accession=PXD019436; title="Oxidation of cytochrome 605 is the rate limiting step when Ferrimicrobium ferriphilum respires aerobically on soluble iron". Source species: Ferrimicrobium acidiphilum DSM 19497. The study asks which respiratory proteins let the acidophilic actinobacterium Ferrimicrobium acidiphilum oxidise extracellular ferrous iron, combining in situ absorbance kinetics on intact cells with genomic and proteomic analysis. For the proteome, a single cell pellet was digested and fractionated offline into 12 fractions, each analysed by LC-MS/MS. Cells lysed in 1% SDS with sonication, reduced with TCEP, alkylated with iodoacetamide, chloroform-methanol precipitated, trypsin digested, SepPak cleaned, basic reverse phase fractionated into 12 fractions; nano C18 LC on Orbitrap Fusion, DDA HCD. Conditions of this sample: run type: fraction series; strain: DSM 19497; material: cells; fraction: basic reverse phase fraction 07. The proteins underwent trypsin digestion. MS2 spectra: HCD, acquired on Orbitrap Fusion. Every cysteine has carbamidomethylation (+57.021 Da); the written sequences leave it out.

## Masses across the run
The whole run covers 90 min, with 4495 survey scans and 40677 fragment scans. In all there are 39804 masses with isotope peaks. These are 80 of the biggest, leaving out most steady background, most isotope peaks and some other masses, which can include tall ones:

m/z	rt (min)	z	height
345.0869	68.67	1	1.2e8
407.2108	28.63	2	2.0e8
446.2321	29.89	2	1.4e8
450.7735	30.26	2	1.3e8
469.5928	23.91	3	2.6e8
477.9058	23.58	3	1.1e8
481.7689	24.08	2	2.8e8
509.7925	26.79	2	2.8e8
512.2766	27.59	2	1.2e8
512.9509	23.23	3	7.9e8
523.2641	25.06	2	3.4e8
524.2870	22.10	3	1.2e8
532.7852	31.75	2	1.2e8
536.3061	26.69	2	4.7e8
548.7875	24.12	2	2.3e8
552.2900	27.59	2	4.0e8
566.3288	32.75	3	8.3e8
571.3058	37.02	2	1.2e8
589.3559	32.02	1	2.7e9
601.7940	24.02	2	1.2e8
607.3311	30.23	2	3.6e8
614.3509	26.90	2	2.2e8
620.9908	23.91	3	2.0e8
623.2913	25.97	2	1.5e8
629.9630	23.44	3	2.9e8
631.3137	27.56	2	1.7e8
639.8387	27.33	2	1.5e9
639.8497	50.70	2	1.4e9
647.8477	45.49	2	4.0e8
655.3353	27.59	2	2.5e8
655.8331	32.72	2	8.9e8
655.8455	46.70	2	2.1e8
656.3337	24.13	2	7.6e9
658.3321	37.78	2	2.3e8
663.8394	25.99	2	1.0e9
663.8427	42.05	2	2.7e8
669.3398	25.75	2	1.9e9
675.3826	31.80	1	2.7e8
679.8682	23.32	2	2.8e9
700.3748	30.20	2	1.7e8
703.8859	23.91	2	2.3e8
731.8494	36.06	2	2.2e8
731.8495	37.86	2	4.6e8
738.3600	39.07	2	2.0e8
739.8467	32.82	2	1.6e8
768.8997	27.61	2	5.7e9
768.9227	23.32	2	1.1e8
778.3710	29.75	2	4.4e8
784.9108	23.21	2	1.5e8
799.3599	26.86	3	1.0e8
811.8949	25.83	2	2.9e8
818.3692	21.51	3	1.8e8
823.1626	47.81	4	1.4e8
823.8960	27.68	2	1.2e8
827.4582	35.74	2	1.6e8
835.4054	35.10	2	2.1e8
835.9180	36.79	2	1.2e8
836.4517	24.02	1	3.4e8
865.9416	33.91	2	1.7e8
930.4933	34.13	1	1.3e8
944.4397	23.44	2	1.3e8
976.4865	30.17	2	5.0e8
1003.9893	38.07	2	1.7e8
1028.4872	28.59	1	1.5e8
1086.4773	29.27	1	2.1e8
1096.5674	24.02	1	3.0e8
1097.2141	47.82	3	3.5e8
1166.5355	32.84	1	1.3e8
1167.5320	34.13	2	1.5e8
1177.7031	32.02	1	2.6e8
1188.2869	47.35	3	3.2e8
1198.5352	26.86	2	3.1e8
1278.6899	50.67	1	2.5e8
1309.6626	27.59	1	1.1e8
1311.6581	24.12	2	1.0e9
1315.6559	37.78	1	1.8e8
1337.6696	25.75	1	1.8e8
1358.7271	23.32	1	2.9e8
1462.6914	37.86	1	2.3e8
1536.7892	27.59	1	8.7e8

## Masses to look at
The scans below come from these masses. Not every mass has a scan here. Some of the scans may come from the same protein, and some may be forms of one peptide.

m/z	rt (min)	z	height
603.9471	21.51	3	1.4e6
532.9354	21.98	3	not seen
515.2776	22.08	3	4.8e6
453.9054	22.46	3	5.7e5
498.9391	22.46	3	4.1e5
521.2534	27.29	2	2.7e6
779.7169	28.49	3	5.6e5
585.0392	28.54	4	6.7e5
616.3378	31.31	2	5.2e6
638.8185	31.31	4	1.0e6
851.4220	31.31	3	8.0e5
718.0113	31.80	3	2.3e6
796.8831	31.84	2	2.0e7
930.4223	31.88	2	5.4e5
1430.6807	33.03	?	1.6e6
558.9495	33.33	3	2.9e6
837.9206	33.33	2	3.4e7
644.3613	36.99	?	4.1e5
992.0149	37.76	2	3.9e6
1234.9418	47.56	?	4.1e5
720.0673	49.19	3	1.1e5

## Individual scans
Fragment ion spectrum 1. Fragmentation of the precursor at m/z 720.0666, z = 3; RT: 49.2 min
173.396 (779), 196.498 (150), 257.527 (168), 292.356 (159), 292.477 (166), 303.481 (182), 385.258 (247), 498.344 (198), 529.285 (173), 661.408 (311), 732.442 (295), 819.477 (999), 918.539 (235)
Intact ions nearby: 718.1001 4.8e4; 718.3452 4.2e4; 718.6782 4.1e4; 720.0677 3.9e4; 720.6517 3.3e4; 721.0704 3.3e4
Annotation:
385.258 y3
498.344 y4
661.408 y5
732.442 y6
819.477 y7
918.539 y8
Peptide call: GNDGLLLIAASNTVSAYILPR - highly likely

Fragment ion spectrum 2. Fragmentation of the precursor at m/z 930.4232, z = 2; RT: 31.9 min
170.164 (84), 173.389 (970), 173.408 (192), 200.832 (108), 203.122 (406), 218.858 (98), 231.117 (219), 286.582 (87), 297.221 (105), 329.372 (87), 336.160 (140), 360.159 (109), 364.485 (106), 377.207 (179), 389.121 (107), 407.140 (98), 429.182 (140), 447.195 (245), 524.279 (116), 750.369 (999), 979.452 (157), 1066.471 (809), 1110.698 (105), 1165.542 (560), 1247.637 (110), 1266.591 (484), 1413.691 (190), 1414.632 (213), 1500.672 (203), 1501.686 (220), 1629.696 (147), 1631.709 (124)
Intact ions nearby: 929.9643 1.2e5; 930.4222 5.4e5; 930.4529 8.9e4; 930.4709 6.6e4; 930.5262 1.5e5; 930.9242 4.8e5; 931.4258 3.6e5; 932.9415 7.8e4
Annotation:
203.122 a2
231.117 b2
360.159 b3
377.207 y3
429.182 b4-18
447.195 b4
524.279 y4
750.369 y6
979.452 y8
1066.471 y9
1165.542 y10
1266.591 y11
1500.672 y13
1501.686 y13 iso1
1629.696 y14
Peptide call: MVESFTVSNDPEFTEK - almost certain

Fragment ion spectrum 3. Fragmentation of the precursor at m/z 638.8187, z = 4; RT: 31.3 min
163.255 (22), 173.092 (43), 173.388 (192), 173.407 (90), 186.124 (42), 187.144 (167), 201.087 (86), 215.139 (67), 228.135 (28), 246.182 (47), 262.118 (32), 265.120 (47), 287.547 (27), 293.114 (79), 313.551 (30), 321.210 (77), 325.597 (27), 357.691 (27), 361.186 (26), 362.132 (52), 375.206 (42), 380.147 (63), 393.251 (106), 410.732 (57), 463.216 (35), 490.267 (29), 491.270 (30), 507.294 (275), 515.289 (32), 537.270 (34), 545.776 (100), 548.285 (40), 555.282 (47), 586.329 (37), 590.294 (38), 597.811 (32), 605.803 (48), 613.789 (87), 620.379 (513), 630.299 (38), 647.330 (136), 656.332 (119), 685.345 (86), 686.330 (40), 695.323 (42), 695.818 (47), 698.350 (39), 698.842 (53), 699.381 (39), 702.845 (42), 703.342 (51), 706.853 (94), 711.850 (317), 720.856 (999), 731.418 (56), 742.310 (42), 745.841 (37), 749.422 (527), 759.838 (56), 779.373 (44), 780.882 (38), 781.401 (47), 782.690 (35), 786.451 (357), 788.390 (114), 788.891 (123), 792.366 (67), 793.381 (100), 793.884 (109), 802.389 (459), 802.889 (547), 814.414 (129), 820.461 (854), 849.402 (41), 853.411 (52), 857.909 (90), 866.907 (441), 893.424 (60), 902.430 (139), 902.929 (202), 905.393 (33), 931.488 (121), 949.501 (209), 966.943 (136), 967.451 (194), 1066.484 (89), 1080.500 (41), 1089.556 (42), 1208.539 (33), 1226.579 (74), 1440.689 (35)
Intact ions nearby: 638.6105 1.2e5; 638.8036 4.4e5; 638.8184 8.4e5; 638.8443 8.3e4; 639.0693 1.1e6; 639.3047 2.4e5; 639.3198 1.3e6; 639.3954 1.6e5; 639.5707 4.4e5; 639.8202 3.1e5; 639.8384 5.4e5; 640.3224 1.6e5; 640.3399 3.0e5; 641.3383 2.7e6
Annotation:
173.092 EA-28 internal
186.124 GK internal
187.144 a2
201.087 EA internal
215.139 b2
228.135 IN internal
246.182 y2
262.118 NF internal
265.120 EY-28 internal
293.114 EY internal
361.186 NFV internal
375.206 INF internal
393.251 y3
410.732 y7(2+)
490.267 y4-17
507.294 y4
515.289 b5
555.282 b11(2+)
586.329 b6
605.803 b12(2+)
620.379 y5
647.330 b13-18(2+)
656.332 b13(2+)
711.850 b14-18(2+)
720.856 b14(2+)
749.422 y6
793.381 b15-18(2+)
793.884 b15-17(2+)
802.389 b15(2+)
802.889 b15(2+) iso1
820.461 y7
857.909 b16-18(2+)
866.907 b16(2+)
893.424 b17-18(2+)
902.430 b17(2+)
902.929 b17(2+) iso1
931.488 y8-18
949.501 y8
966.943 b18(2+)
967.451 b18(2+) iso1
1080.500 b20(2+)
1440.689 b14
Peptide call: TLGKDAIDGHTTTEYEAQ(+0.98)INFVK - almost certain

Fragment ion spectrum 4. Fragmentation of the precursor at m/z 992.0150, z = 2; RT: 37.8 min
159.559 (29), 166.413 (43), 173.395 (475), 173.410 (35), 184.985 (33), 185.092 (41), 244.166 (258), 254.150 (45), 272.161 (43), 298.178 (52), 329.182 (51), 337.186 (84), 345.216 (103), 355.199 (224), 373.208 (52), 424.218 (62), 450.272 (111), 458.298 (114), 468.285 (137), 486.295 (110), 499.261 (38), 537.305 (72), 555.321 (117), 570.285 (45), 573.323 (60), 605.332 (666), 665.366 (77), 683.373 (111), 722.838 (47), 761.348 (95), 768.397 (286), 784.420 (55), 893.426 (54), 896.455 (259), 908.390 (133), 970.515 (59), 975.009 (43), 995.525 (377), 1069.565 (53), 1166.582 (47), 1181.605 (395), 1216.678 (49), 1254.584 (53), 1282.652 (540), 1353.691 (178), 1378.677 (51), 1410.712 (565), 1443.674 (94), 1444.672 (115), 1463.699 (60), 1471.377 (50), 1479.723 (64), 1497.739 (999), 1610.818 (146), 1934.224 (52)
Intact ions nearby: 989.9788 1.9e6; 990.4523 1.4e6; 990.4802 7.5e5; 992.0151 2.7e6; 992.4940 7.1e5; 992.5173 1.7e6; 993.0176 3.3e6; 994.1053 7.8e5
Annotation:
244.166 y2
254.150 b3-18
272.161 b3
329.182 LSGA internal
345.216 y3
355.199 b4-18
373.208 b4
458.298 a5
468.285 b5-18
486.295 b5
555.321 b6-18
573.323 b6
605.332 y5
683.373 b8-18
768.397 y6
784.420 b9-18
896.455 y7
995.525 y8
1069.565 b11-18
1181.605 y9
1282.652 y10
1353.691 y11
1410.712 y12
1479.723 y13-18
1497.739 y13
1610.818 y14
Peptide call: GLTTLSGATWVQYPYTPK - almost certain

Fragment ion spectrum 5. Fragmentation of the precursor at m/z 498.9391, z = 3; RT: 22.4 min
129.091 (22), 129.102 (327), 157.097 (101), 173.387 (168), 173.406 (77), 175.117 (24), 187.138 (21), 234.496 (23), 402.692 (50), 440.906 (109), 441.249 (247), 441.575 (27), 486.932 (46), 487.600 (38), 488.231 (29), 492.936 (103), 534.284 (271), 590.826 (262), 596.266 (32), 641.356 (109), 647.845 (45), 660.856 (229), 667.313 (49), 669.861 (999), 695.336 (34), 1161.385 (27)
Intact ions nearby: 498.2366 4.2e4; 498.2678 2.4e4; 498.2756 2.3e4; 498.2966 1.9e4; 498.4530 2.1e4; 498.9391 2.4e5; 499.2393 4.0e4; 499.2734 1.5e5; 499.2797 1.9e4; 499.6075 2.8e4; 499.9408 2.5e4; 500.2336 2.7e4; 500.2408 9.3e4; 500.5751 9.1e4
Annotation:
129.102 a2
157.097 b2
175.117 y1
441.249 y8(2+)
492.936 p-18(3+)
534.284 y10(2+)
590.826 y11(2+)
641.356 y12(2+)
660.856 b14(2+)
669.861 y13(2+)
Peptide call: GVGTLADTPRPGTPR - highly likely

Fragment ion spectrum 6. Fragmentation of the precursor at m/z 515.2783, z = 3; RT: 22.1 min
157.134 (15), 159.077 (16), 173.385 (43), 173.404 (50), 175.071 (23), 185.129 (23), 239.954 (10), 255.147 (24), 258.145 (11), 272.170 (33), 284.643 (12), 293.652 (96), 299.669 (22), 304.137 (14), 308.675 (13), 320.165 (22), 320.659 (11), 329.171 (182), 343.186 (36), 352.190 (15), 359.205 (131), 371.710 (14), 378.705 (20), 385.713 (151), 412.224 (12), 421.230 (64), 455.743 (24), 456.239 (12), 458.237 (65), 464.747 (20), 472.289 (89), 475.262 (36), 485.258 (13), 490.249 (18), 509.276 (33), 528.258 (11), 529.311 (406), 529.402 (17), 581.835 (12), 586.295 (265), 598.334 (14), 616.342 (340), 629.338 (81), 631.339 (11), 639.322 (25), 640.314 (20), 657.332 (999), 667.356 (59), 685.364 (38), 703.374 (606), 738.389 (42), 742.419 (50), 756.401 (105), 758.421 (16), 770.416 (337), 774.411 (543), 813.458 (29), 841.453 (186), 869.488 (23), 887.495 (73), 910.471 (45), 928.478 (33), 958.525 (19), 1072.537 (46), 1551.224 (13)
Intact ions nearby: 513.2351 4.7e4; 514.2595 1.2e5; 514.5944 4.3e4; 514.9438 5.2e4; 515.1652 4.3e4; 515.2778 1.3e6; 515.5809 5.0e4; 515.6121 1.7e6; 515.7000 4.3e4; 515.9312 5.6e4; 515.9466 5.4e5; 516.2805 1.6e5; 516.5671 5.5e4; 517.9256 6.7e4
Annotation:
157.134 AL-28 internal
159.077 AS internal
175.071 SS internal
185.129 AL internal
255.147 y2-17
258.145 SGL internal
272.170 y2
284.643 b5-18(2+)
293.652 b5(2+)
299.669 y6-18(2+)
308.675 y6(2+)
320.165 b6-18(2+)
320.659 b6-17(2+)
329.171 b6(2+)
343.186 y7-18(2+)
352.190 y7(2+)
359.205 y3
378.705 y8-18(2+)
385.713 b7(2+)
412.224 b8-18(2+)
421.230 b8(2+)
455.743 b9-18(2+)
458.237 b4
464.747 b9(2+)
472.289 y4
509.276 p-18(3+)
528.258 b11-17(2+)
529.311 y5
586.295 b5
598.334 y6-18
616.342 y6
629.338 a6
639.322 b6-18
657.332 b6
685.364 b14(2+)
703.374 y7
742.419 a7
756.401 y8-18
770.416 b7
774.411 y8
813.458 a8
841.453 b8
869.488 y9-18
887.495 y9
910.471 b9-18
928.478 b9
958.525 y10
1072.537 b11
Peptide call: RATEQALASSGLSPR - almost certain

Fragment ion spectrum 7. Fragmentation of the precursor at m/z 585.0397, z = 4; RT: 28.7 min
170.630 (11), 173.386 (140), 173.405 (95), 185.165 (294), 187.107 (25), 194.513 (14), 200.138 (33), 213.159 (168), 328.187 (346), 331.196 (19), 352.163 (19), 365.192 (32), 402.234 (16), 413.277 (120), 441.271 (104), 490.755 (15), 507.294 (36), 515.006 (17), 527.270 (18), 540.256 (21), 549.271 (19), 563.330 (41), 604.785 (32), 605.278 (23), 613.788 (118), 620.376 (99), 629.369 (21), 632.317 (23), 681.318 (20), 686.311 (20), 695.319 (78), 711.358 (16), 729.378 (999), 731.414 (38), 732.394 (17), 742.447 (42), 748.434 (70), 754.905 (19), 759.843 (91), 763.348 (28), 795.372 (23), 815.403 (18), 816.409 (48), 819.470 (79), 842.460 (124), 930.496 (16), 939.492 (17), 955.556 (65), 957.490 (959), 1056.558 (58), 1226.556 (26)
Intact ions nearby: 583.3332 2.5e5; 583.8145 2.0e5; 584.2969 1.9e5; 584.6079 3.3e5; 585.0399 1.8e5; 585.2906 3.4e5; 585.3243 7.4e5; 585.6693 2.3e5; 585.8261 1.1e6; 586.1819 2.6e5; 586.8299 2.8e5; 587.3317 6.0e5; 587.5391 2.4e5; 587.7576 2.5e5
Annotation:
507.294 y4
540.256 b11-18(2+)
549.271 b11(2+)
604.785 b12-18(2+)
605.278 b12-17(2+)
613.788 b12(2+)
620.376 y5
686.311 b13-18(2+)
695.319 b13(2+)
731.414 y6-17
748.434 y6
759.843 b14(2+)
795.372 b15(2+)
819.470 y7
930.496 y8-18
1226.556 b12
Peptide call: GKDAIDGHTTTEYEAQINFVK - highly likely

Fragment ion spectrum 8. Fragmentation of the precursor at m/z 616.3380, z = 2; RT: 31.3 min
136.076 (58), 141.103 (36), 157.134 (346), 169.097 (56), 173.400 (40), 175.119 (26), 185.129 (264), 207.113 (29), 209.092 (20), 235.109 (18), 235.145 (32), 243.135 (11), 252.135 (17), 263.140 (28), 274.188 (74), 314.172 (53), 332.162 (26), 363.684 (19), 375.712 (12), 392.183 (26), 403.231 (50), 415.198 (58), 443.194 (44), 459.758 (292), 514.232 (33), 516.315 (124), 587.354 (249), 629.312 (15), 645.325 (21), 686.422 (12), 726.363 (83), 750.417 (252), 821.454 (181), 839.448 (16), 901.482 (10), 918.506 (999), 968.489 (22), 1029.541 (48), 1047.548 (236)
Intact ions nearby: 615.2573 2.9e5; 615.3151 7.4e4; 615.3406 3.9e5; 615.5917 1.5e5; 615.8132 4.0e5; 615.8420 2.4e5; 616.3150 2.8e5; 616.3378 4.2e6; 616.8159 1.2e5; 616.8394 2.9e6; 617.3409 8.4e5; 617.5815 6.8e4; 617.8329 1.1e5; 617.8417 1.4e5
Annotation:
136.076 Y immonium
141.103 PA-28 internal
157.134 a2
169.097 PA internal
175.119 y1
185.129 b2
207.113 AY-28 internal
235.109 AY internal
243.135 IQ(+0.98) internal
274.188 y2
314.172 b3
332.162 PAY internal
375.712 y6(2+)
403.231 y3
459.758 y8(2+)
516.315 y4
587.354 y5
645.325 b6
750.417 y6
821.454 y7
901.482 y8-17
918.506 y8
1029.541 y9-18
1047.548 y9
Peptide call: AIQ(+0.98)PAYALEVR - almost certain

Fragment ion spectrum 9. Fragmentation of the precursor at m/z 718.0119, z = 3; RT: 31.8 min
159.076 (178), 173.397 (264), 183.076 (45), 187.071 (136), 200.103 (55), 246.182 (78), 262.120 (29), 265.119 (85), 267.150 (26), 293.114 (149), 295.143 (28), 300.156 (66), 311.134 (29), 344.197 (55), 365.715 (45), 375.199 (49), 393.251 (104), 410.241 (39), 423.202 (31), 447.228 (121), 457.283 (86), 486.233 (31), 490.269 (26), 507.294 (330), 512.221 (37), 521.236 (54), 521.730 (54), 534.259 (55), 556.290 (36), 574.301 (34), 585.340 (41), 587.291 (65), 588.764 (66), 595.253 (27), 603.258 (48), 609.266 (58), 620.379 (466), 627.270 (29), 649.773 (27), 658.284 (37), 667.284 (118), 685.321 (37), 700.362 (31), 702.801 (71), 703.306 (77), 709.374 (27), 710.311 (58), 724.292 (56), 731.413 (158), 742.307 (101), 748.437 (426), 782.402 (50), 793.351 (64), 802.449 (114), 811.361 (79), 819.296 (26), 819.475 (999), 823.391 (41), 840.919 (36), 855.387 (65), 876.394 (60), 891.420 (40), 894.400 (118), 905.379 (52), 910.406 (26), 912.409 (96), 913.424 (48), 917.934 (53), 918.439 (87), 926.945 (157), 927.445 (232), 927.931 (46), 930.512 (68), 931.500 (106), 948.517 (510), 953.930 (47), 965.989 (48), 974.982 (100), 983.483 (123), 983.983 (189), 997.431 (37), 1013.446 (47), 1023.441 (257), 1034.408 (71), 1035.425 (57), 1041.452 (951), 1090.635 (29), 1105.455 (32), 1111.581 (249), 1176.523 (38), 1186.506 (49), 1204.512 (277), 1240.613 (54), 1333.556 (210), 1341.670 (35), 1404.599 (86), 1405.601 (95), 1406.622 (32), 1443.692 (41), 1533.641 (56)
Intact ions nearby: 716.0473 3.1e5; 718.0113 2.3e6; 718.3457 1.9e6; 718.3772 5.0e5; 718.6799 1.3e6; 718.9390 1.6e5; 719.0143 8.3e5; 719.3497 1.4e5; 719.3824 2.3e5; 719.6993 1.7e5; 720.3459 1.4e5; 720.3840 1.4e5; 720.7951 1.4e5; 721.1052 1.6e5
Against scan 7, this peptide measures about 185.12 Da lighter. The peaks in common include scan 7's y4, y5, y6 and y7. Moved by the same mass, divided by the ion's charge: scan 7's b12 to 1041.452 (b10 here), b12(2+) to 521.236 (b10(2+) here), b14(2+) to 667.284 (b12(2+) here), b15(2+) to 702.801 (b13(2+) here).
Annotation:
159.076 a2
187.071 b2
200.103 AQ internal
246.182 y2
262.120 NF internal
265.119 EY-28 internal
293.114 EY internal
300.156 b3
393.251 y3
410.241 y7(2+)
423.202 IDGH internal
490.269 y4-17
507.294 y4
512.221 b10-18(2+)
521.236 b10(2+)
556.290 y9(2+)
609.266 b6
620.379 y5
658.284 b12-18(2+)
667.284 b12(2+)
702.801 b13(2+)
703.306 b13(2+) iso1
710.311 b7
731.413 y6-17
748.437 y6
793.351 b8-18
802.449 y7-17
811.361 b8
819.475 y7
840.919 y14(2+)
894.400 b9-18
912.409 b9
917.934 y16-18(2+)
918.439 y16-17(2+)
926.945 y16(2+)
927.445 y16(2+) iso1
930.512 y8-18
931.500 y8-17
948.517 y8
953.930 b17(2+)
974.982 y17-17(2+)
983.483 y17(2+)
983.983 y17(2+) iso1
1023.441 b10-18
1041.452 b10
1111.581 y9
1176.523 a11
1186.506 b11-18
1204.512 b11
1240.613 y10
1333.556 b12
1341.670 y11
1404.599 b13
1405.601 b13 iso1
Peptide call: DAIDGHTTTEYEAQINFVK - almost certain

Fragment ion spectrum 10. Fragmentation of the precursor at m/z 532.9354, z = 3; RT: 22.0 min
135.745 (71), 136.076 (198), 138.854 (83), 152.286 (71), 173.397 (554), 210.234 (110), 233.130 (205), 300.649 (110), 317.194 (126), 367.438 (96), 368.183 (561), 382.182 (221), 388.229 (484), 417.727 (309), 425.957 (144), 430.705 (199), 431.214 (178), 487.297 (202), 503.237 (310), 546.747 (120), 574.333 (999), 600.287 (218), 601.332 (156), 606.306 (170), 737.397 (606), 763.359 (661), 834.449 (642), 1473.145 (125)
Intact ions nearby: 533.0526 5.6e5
Annotation:
382.182 y6(2+)
763.359 y6
834.449 b8
Peptide call: (+42.01)-NPPEAAIVLCVDEK - about even

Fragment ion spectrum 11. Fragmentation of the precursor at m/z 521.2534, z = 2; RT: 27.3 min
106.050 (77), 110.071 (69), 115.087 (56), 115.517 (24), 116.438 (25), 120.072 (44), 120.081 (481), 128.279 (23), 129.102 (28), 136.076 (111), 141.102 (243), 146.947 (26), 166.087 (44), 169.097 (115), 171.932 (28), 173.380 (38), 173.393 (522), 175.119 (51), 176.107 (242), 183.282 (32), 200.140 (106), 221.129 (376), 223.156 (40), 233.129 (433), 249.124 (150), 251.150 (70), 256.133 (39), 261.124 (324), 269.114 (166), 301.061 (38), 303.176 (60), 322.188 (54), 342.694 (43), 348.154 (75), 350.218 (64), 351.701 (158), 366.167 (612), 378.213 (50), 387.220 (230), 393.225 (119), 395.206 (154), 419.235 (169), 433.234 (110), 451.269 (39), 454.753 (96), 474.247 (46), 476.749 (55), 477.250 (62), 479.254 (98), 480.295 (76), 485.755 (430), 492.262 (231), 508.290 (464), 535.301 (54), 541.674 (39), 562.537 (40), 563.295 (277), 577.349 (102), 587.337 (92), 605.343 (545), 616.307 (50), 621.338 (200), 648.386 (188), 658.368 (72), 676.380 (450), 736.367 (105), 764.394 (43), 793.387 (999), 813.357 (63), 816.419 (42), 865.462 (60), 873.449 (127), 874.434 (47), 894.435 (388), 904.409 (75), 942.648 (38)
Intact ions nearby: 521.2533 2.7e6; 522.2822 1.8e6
Annotation:
120.081 F immonium
175.119 y1
221.129 a2
249.124 b2
322.188 y2
393.225 y3
621.338 y5
736.367 y6
793.387 y7
894.435 y8
Peptide call: FTGDEVAFR - highly likely

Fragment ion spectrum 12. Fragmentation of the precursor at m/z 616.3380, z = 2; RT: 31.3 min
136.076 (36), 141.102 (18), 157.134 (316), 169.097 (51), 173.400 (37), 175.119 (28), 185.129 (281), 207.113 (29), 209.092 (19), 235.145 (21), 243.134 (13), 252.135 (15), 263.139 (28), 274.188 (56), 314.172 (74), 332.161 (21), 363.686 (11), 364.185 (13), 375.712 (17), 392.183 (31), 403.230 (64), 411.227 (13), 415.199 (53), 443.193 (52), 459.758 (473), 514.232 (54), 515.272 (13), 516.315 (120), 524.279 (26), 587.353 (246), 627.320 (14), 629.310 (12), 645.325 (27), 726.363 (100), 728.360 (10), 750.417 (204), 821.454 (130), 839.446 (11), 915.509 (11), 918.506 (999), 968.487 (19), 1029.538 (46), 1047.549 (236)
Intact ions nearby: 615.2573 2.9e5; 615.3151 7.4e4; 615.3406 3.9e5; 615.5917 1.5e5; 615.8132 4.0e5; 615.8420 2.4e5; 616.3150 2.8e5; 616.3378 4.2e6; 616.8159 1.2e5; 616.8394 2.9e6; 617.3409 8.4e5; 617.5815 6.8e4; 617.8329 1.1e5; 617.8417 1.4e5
Same precursor as scan 8 and at about the same time. Shared peaks include scan 8's y4, y5, y6, y6(2+), y7, y8, y8(2+) and y9.
Annotation:
136.076 Y immonium
141.102 PA-28 internal
157.134 a2
169.097 PA internal
175.119 y1
185.129 b2
243.134 IQ(+0.98) internal
274.188 y2
314.172 b3
332.161 PAY internal
375.712 y6(2+)
403.230 y3
411.227 b4
459.758 y8(2+)
515.272 y9-18(2+)
516.315 y4
524.279 y9(2+)
587.353 y5
627.320 b6-18
645.325 b6
750.417 y6
821.454 y7
918.506 y8
1029.538 y9-18
1047.549 y9
Peptide call: AIQ(+0.98)PAYALEVR - almost certain

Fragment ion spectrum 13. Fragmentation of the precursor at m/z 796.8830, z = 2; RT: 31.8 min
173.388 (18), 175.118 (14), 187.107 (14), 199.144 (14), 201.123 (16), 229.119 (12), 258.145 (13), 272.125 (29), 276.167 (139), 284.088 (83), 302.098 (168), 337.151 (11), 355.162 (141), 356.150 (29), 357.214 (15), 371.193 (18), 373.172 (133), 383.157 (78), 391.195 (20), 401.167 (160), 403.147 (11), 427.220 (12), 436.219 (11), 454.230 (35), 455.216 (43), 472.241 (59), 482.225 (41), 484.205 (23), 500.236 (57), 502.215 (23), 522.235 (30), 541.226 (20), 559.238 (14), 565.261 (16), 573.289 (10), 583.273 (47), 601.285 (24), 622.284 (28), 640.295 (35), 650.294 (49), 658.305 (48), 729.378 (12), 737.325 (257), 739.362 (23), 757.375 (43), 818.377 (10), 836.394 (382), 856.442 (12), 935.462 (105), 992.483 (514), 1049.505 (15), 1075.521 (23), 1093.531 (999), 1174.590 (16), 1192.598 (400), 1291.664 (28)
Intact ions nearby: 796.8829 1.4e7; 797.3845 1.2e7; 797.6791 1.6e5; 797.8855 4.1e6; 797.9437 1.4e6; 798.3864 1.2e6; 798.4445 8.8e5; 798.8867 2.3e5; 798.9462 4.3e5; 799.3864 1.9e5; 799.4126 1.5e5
Annotation:
175.118 y1
187.107 VS internal
199.144 VV internal
201.123 VT internal
258.145 VTG internal
272.125 GDV internal
276.167 y2
284.088 b3-18
302.098 b3
357.214 VVTG internal
371.193 GDVV internal
373.172 a4
383.157 b4-18
391.195 y3
401.167 b4
472.241 a5
482.225 b5-18
500.236 b5
522.235 y4
573.289 a6
583.273 b6-18
601.285 b6
640.295 b7-18
650.294 y5
658.305 b7
729.378 a8
737.325 y6
739.362 b8-18
757.375 b8
818.377 y7-18
836.394 y7
856.442 b9
935.462 y8
992.483 y9
1075.521 y10-18
1093.531 y10
1174.590 y11-18
1192.598 y11
1291.664 y12
Peptide call: EGDVVTGVVSQMDTR - almost certain

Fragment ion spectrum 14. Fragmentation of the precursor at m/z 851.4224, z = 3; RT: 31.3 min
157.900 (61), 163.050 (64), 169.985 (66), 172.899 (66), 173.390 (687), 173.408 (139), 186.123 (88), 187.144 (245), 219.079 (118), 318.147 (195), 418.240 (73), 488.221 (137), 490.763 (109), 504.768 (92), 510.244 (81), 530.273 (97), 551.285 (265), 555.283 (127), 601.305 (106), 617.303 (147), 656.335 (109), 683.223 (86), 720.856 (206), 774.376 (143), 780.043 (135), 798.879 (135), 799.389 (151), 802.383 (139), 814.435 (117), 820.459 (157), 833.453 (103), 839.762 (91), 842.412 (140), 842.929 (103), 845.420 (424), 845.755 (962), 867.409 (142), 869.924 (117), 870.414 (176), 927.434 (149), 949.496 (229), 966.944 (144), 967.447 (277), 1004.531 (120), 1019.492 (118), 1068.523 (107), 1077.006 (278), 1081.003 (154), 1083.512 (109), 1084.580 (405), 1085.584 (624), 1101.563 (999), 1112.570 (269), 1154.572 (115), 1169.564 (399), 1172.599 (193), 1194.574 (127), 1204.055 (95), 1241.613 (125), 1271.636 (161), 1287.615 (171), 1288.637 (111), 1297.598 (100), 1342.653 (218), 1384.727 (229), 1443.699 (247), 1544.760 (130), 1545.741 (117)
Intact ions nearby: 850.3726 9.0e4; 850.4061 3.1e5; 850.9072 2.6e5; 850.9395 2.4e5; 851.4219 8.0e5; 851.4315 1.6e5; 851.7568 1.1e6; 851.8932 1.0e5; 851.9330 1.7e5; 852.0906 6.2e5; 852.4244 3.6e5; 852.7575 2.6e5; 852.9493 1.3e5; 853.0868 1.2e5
Same neutral mass as scan 3, at another charge and at about the same time. The peaks in common include scan 3's b11(2+), b13(2+), b14(2+), b15(2+), b18(2+), y7 and y8.
Annotation:
187.144 a2
504.768 b10(2+)
555.283 b11(2+)
656.335 b13(2+)
720.856 b14(2+)
780.043 y21(3+)
802.383 b15(2+)
814.435 b8
820.459 y7
845.420 p-18(3+)
845.755 p-17(3+)
869.924 y15(2+)
927.434 y16(2+)
949.496 y8
966.944 b18(2+)
967.447 b18(2+) iso1
1019.492 y18(2+)
1077.006 y19(2+)
1112.570 y9
1169.564 y21(2+)
1194.574 b22-18(2+)
1241.613 y10
1342.653 y11
1443.699 y12
1544.760 y13
Peptide call: TLGKDAIDGHTTTEYEAQ(+0.98)INFVK - highly likely / TLGKDAIDGHTTTEYEAQIN(+0.98)FVK - less likely
The peaks do not settle the modification site.

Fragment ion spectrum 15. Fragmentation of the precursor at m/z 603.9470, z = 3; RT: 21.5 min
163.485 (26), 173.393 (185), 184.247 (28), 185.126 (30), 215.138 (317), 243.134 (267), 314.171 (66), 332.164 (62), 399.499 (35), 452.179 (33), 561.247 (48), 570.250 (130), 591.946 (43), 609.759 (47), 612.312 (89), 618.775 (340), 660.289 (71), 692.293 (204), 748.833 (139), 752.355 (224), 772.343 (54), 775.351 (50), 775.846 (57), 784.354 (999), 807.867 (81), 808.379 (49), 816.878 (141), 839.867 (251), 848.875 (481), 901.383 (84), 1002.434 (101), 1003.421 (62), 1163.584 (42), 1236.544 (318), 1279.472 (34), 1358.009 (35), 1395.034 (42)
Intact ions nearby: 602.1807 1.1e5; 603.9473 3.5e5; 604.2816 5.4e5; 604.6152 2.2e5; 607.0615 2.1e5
Annotation:
215.138 a2
243.134 b2
314.171 b3
332.164 AIM(+15.99) internal
561.247 y9-18(2+)
570.250 y9(2+)
612.312 y5
618.775 y10(2+)
692.293 y11(2+)
748.833 y12(2+)
752.355 y13-64(2+)
772.343 y6
775.351 y13-18(2+)
775.846 y13-17(2+)
784.354 y13(2+)
816.878 y14-64(2+)
839.867 y14-18(2+)
848.875 y14(2+)
901.383 y7
1002.434 y8
1236.544 y10
Peptide call: IEAIM(+15.99)PHTECPPNER - almost certain

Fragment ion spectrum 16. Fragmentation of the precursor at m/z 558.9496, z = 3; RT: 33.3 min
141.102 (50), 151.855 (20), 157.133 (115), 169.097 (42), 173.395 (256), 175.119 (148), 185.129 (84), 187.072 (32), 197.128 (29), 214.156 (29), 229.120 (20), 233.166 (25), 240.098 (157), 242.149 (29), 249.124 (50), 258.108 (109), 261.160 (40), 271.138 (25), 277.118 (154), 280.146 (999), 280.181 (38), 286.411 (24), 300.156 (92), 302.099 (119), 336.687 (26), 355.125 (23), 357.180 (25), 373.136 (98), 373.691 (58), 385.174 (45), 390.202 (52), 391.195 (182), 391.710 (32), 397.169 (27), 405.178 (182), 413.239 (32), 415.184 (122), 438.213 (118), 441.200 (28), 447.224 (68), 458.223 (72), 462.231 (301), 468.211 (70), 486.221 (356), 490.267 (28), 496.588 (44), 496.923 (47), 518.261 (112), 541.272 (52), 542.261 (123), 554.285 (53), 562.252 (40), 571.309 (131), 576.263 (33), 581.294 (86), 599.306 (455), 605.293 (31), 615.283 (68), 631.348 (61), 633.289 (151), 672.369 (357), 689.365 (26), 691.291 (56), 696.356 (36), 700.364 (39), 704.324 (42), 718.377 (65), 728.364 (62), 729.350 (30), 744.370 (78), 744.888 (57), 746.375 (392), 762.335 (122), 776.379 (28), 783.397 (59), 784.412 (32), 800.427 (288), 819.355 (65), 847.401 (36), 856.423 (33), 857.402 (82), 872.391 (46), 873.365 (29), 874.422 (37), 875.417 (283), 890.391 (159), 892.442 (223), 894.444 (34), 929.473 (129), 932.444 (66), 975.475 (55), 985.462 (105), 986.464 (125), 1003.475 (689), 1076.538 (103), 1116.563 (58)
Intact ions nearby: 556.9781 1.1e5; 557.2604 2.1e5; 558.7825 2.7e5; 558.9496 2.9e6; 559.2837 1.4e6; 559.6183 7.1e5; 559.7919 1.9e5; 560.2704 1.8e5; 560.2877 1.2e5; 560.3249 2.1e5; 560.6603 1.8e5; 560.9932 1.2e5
Annotation:
141.102 PA-28 internal
157.133 a2
169.097 PA internal
175.119 y1
185.129 b2
187.072 AN(+0.98) internal
214.156 QI-28 internal
233.166 IF-28 internal
240.098 EQ-18 internal
242.149 QI internal
249.124 FE-28 internal
258.108 EQ internal
261.160 IF internal
271.138 y5-18(2+)
277.118 FE internal
280.146 y5(2+)
300.156 b3
302.099 N(+0.98)GE internal
336.687 y6(2+)
357.180 b4
373.136 AN(+0.98)GE internal
385.174 PASE internal
390.202 EIF internal
391.195 y3
391.710 y7-18(2+)
405.178 FEQ internal
415.184 N(+0.98)GEI internal
447.224 GEIF internal
458.223 a5
462.231 y4
468.211 b5-18
486.221 b5
518.261 IFEQ internal
541.272 y5-18
542.261 y5-17
571.309 a6
581.294 b6-18
599.306 b6
672.369 y6
718.377 a7
728.364 b7-18
729.350 b7-17
746.375 b7
783.397 y7-17
800.427 y7
857.402 b8-18
875.417 b8
929.473 y8
975.475 a9
985.462 b9-18
986.464 b9-18 iso1
1003.475 b9
1076.538 y9
1116.563 b10
Peptide call: IAN(+0.98)GEIFEQIPASER - almost certain

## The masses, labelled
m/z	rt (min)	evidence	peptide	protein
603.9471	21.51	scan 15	IEAIM(+15.99)PHTECPPNER	nusA
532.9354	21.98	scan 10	(+42.01)-NPPEAAIVLCVDEK (uncertain)	Integrase core domain protein (A0A0D8FQ37), if the peptide is right
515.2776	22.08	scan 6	RATEQALASSGLSPR	cmpR1
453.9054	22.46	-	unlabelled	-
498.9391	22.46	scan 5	GVGTLADTPRPGTPR	Integrase core domain protein (A0A0D8FQ37)
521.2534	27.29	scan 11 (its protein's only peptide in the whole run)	FTGDEVAFR	sigX (rests on one peptide)
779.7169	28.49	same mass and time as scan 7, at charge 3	GKDAIDGHTTTEYEAQINFVK	Lipoprotein LprG (A0A0D8FUR9)
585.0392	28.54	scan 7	GKDAIDGHTTTEYEAQINFVK	Lipoprotein LprG (A0A0D8FUR9)
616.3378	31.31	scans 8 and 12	AIQ(+0.98)PAYALEVR	nusA
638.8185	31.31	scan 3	TLGKDAIDGHTTTEYEAQ(+0.98)INFVK	Lipoprotein LprG (A0A0D8FUR9)
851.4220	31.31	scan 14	TLGKDAIDGHTTTEYEAQ(+0.98)INFVK (site uncertain)	Lipoprotein LprG (A0A0D8FUR9)
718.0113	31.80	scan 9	DAIDGHTTTEYEAQINFVK	Lipoprotein LprG (A0A0D8FUR9)
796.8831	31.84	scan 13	EGDVVTGVVSQMDTR	nusA
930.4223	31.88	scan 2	MVESFTVSNDPEFTEK	Integrase core domain protein (A0A0D8FQ37)
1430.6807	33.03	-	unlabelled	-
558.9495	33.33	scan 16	IAN(+0.98)GEIFEQIPASER	Lipoprotein LprG (A0A0D8FUR9)
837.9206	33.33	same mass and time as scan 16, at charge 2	IAN(+0.98)GEIFEQIPASER	Lipoprotein LprG (A0A0D8FUR9)
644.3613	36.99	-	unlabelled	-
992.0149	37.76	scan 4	GLTTLSGATWVQYPYTPK	Lipoprotein LprG (A0A0D8FUR9)
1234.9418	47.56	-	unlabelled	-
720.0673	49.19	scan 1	GNDGLLLIAASNTVSAYILPR	cmpR1

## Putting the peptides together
- Scans 1 and 6: 2 peptides of HTH-type transcriptional activator CmpR (cmpR1, A0A0D8FX75). These scans cover residues 96-116 and 213-227 of its 310 residues.
- Scans 2 and 5: 2 peptides of Integrase core domain protein (FEAC_30040, A0A0D8FQ37). These scans cover residues 96-110 and 165-180 of its 387 residues. Scan 10 may belong here too.
- Scans 3, 4, 7, 9, 14 and 16: 5 peptides of Lipoprotein LprG (FEAC_11590, A0A0D8FUR9). These scans cover residues 113-145 and 178-200 of its 305 residues.
- Scans 8, 12, 13 and 15: 3 peptides of Transcription termination/antitermination protein NusA (nusA, A0A0D8FWS4). These scans cover residues 115-129, 138-152 and 267-277 of its 387 residues.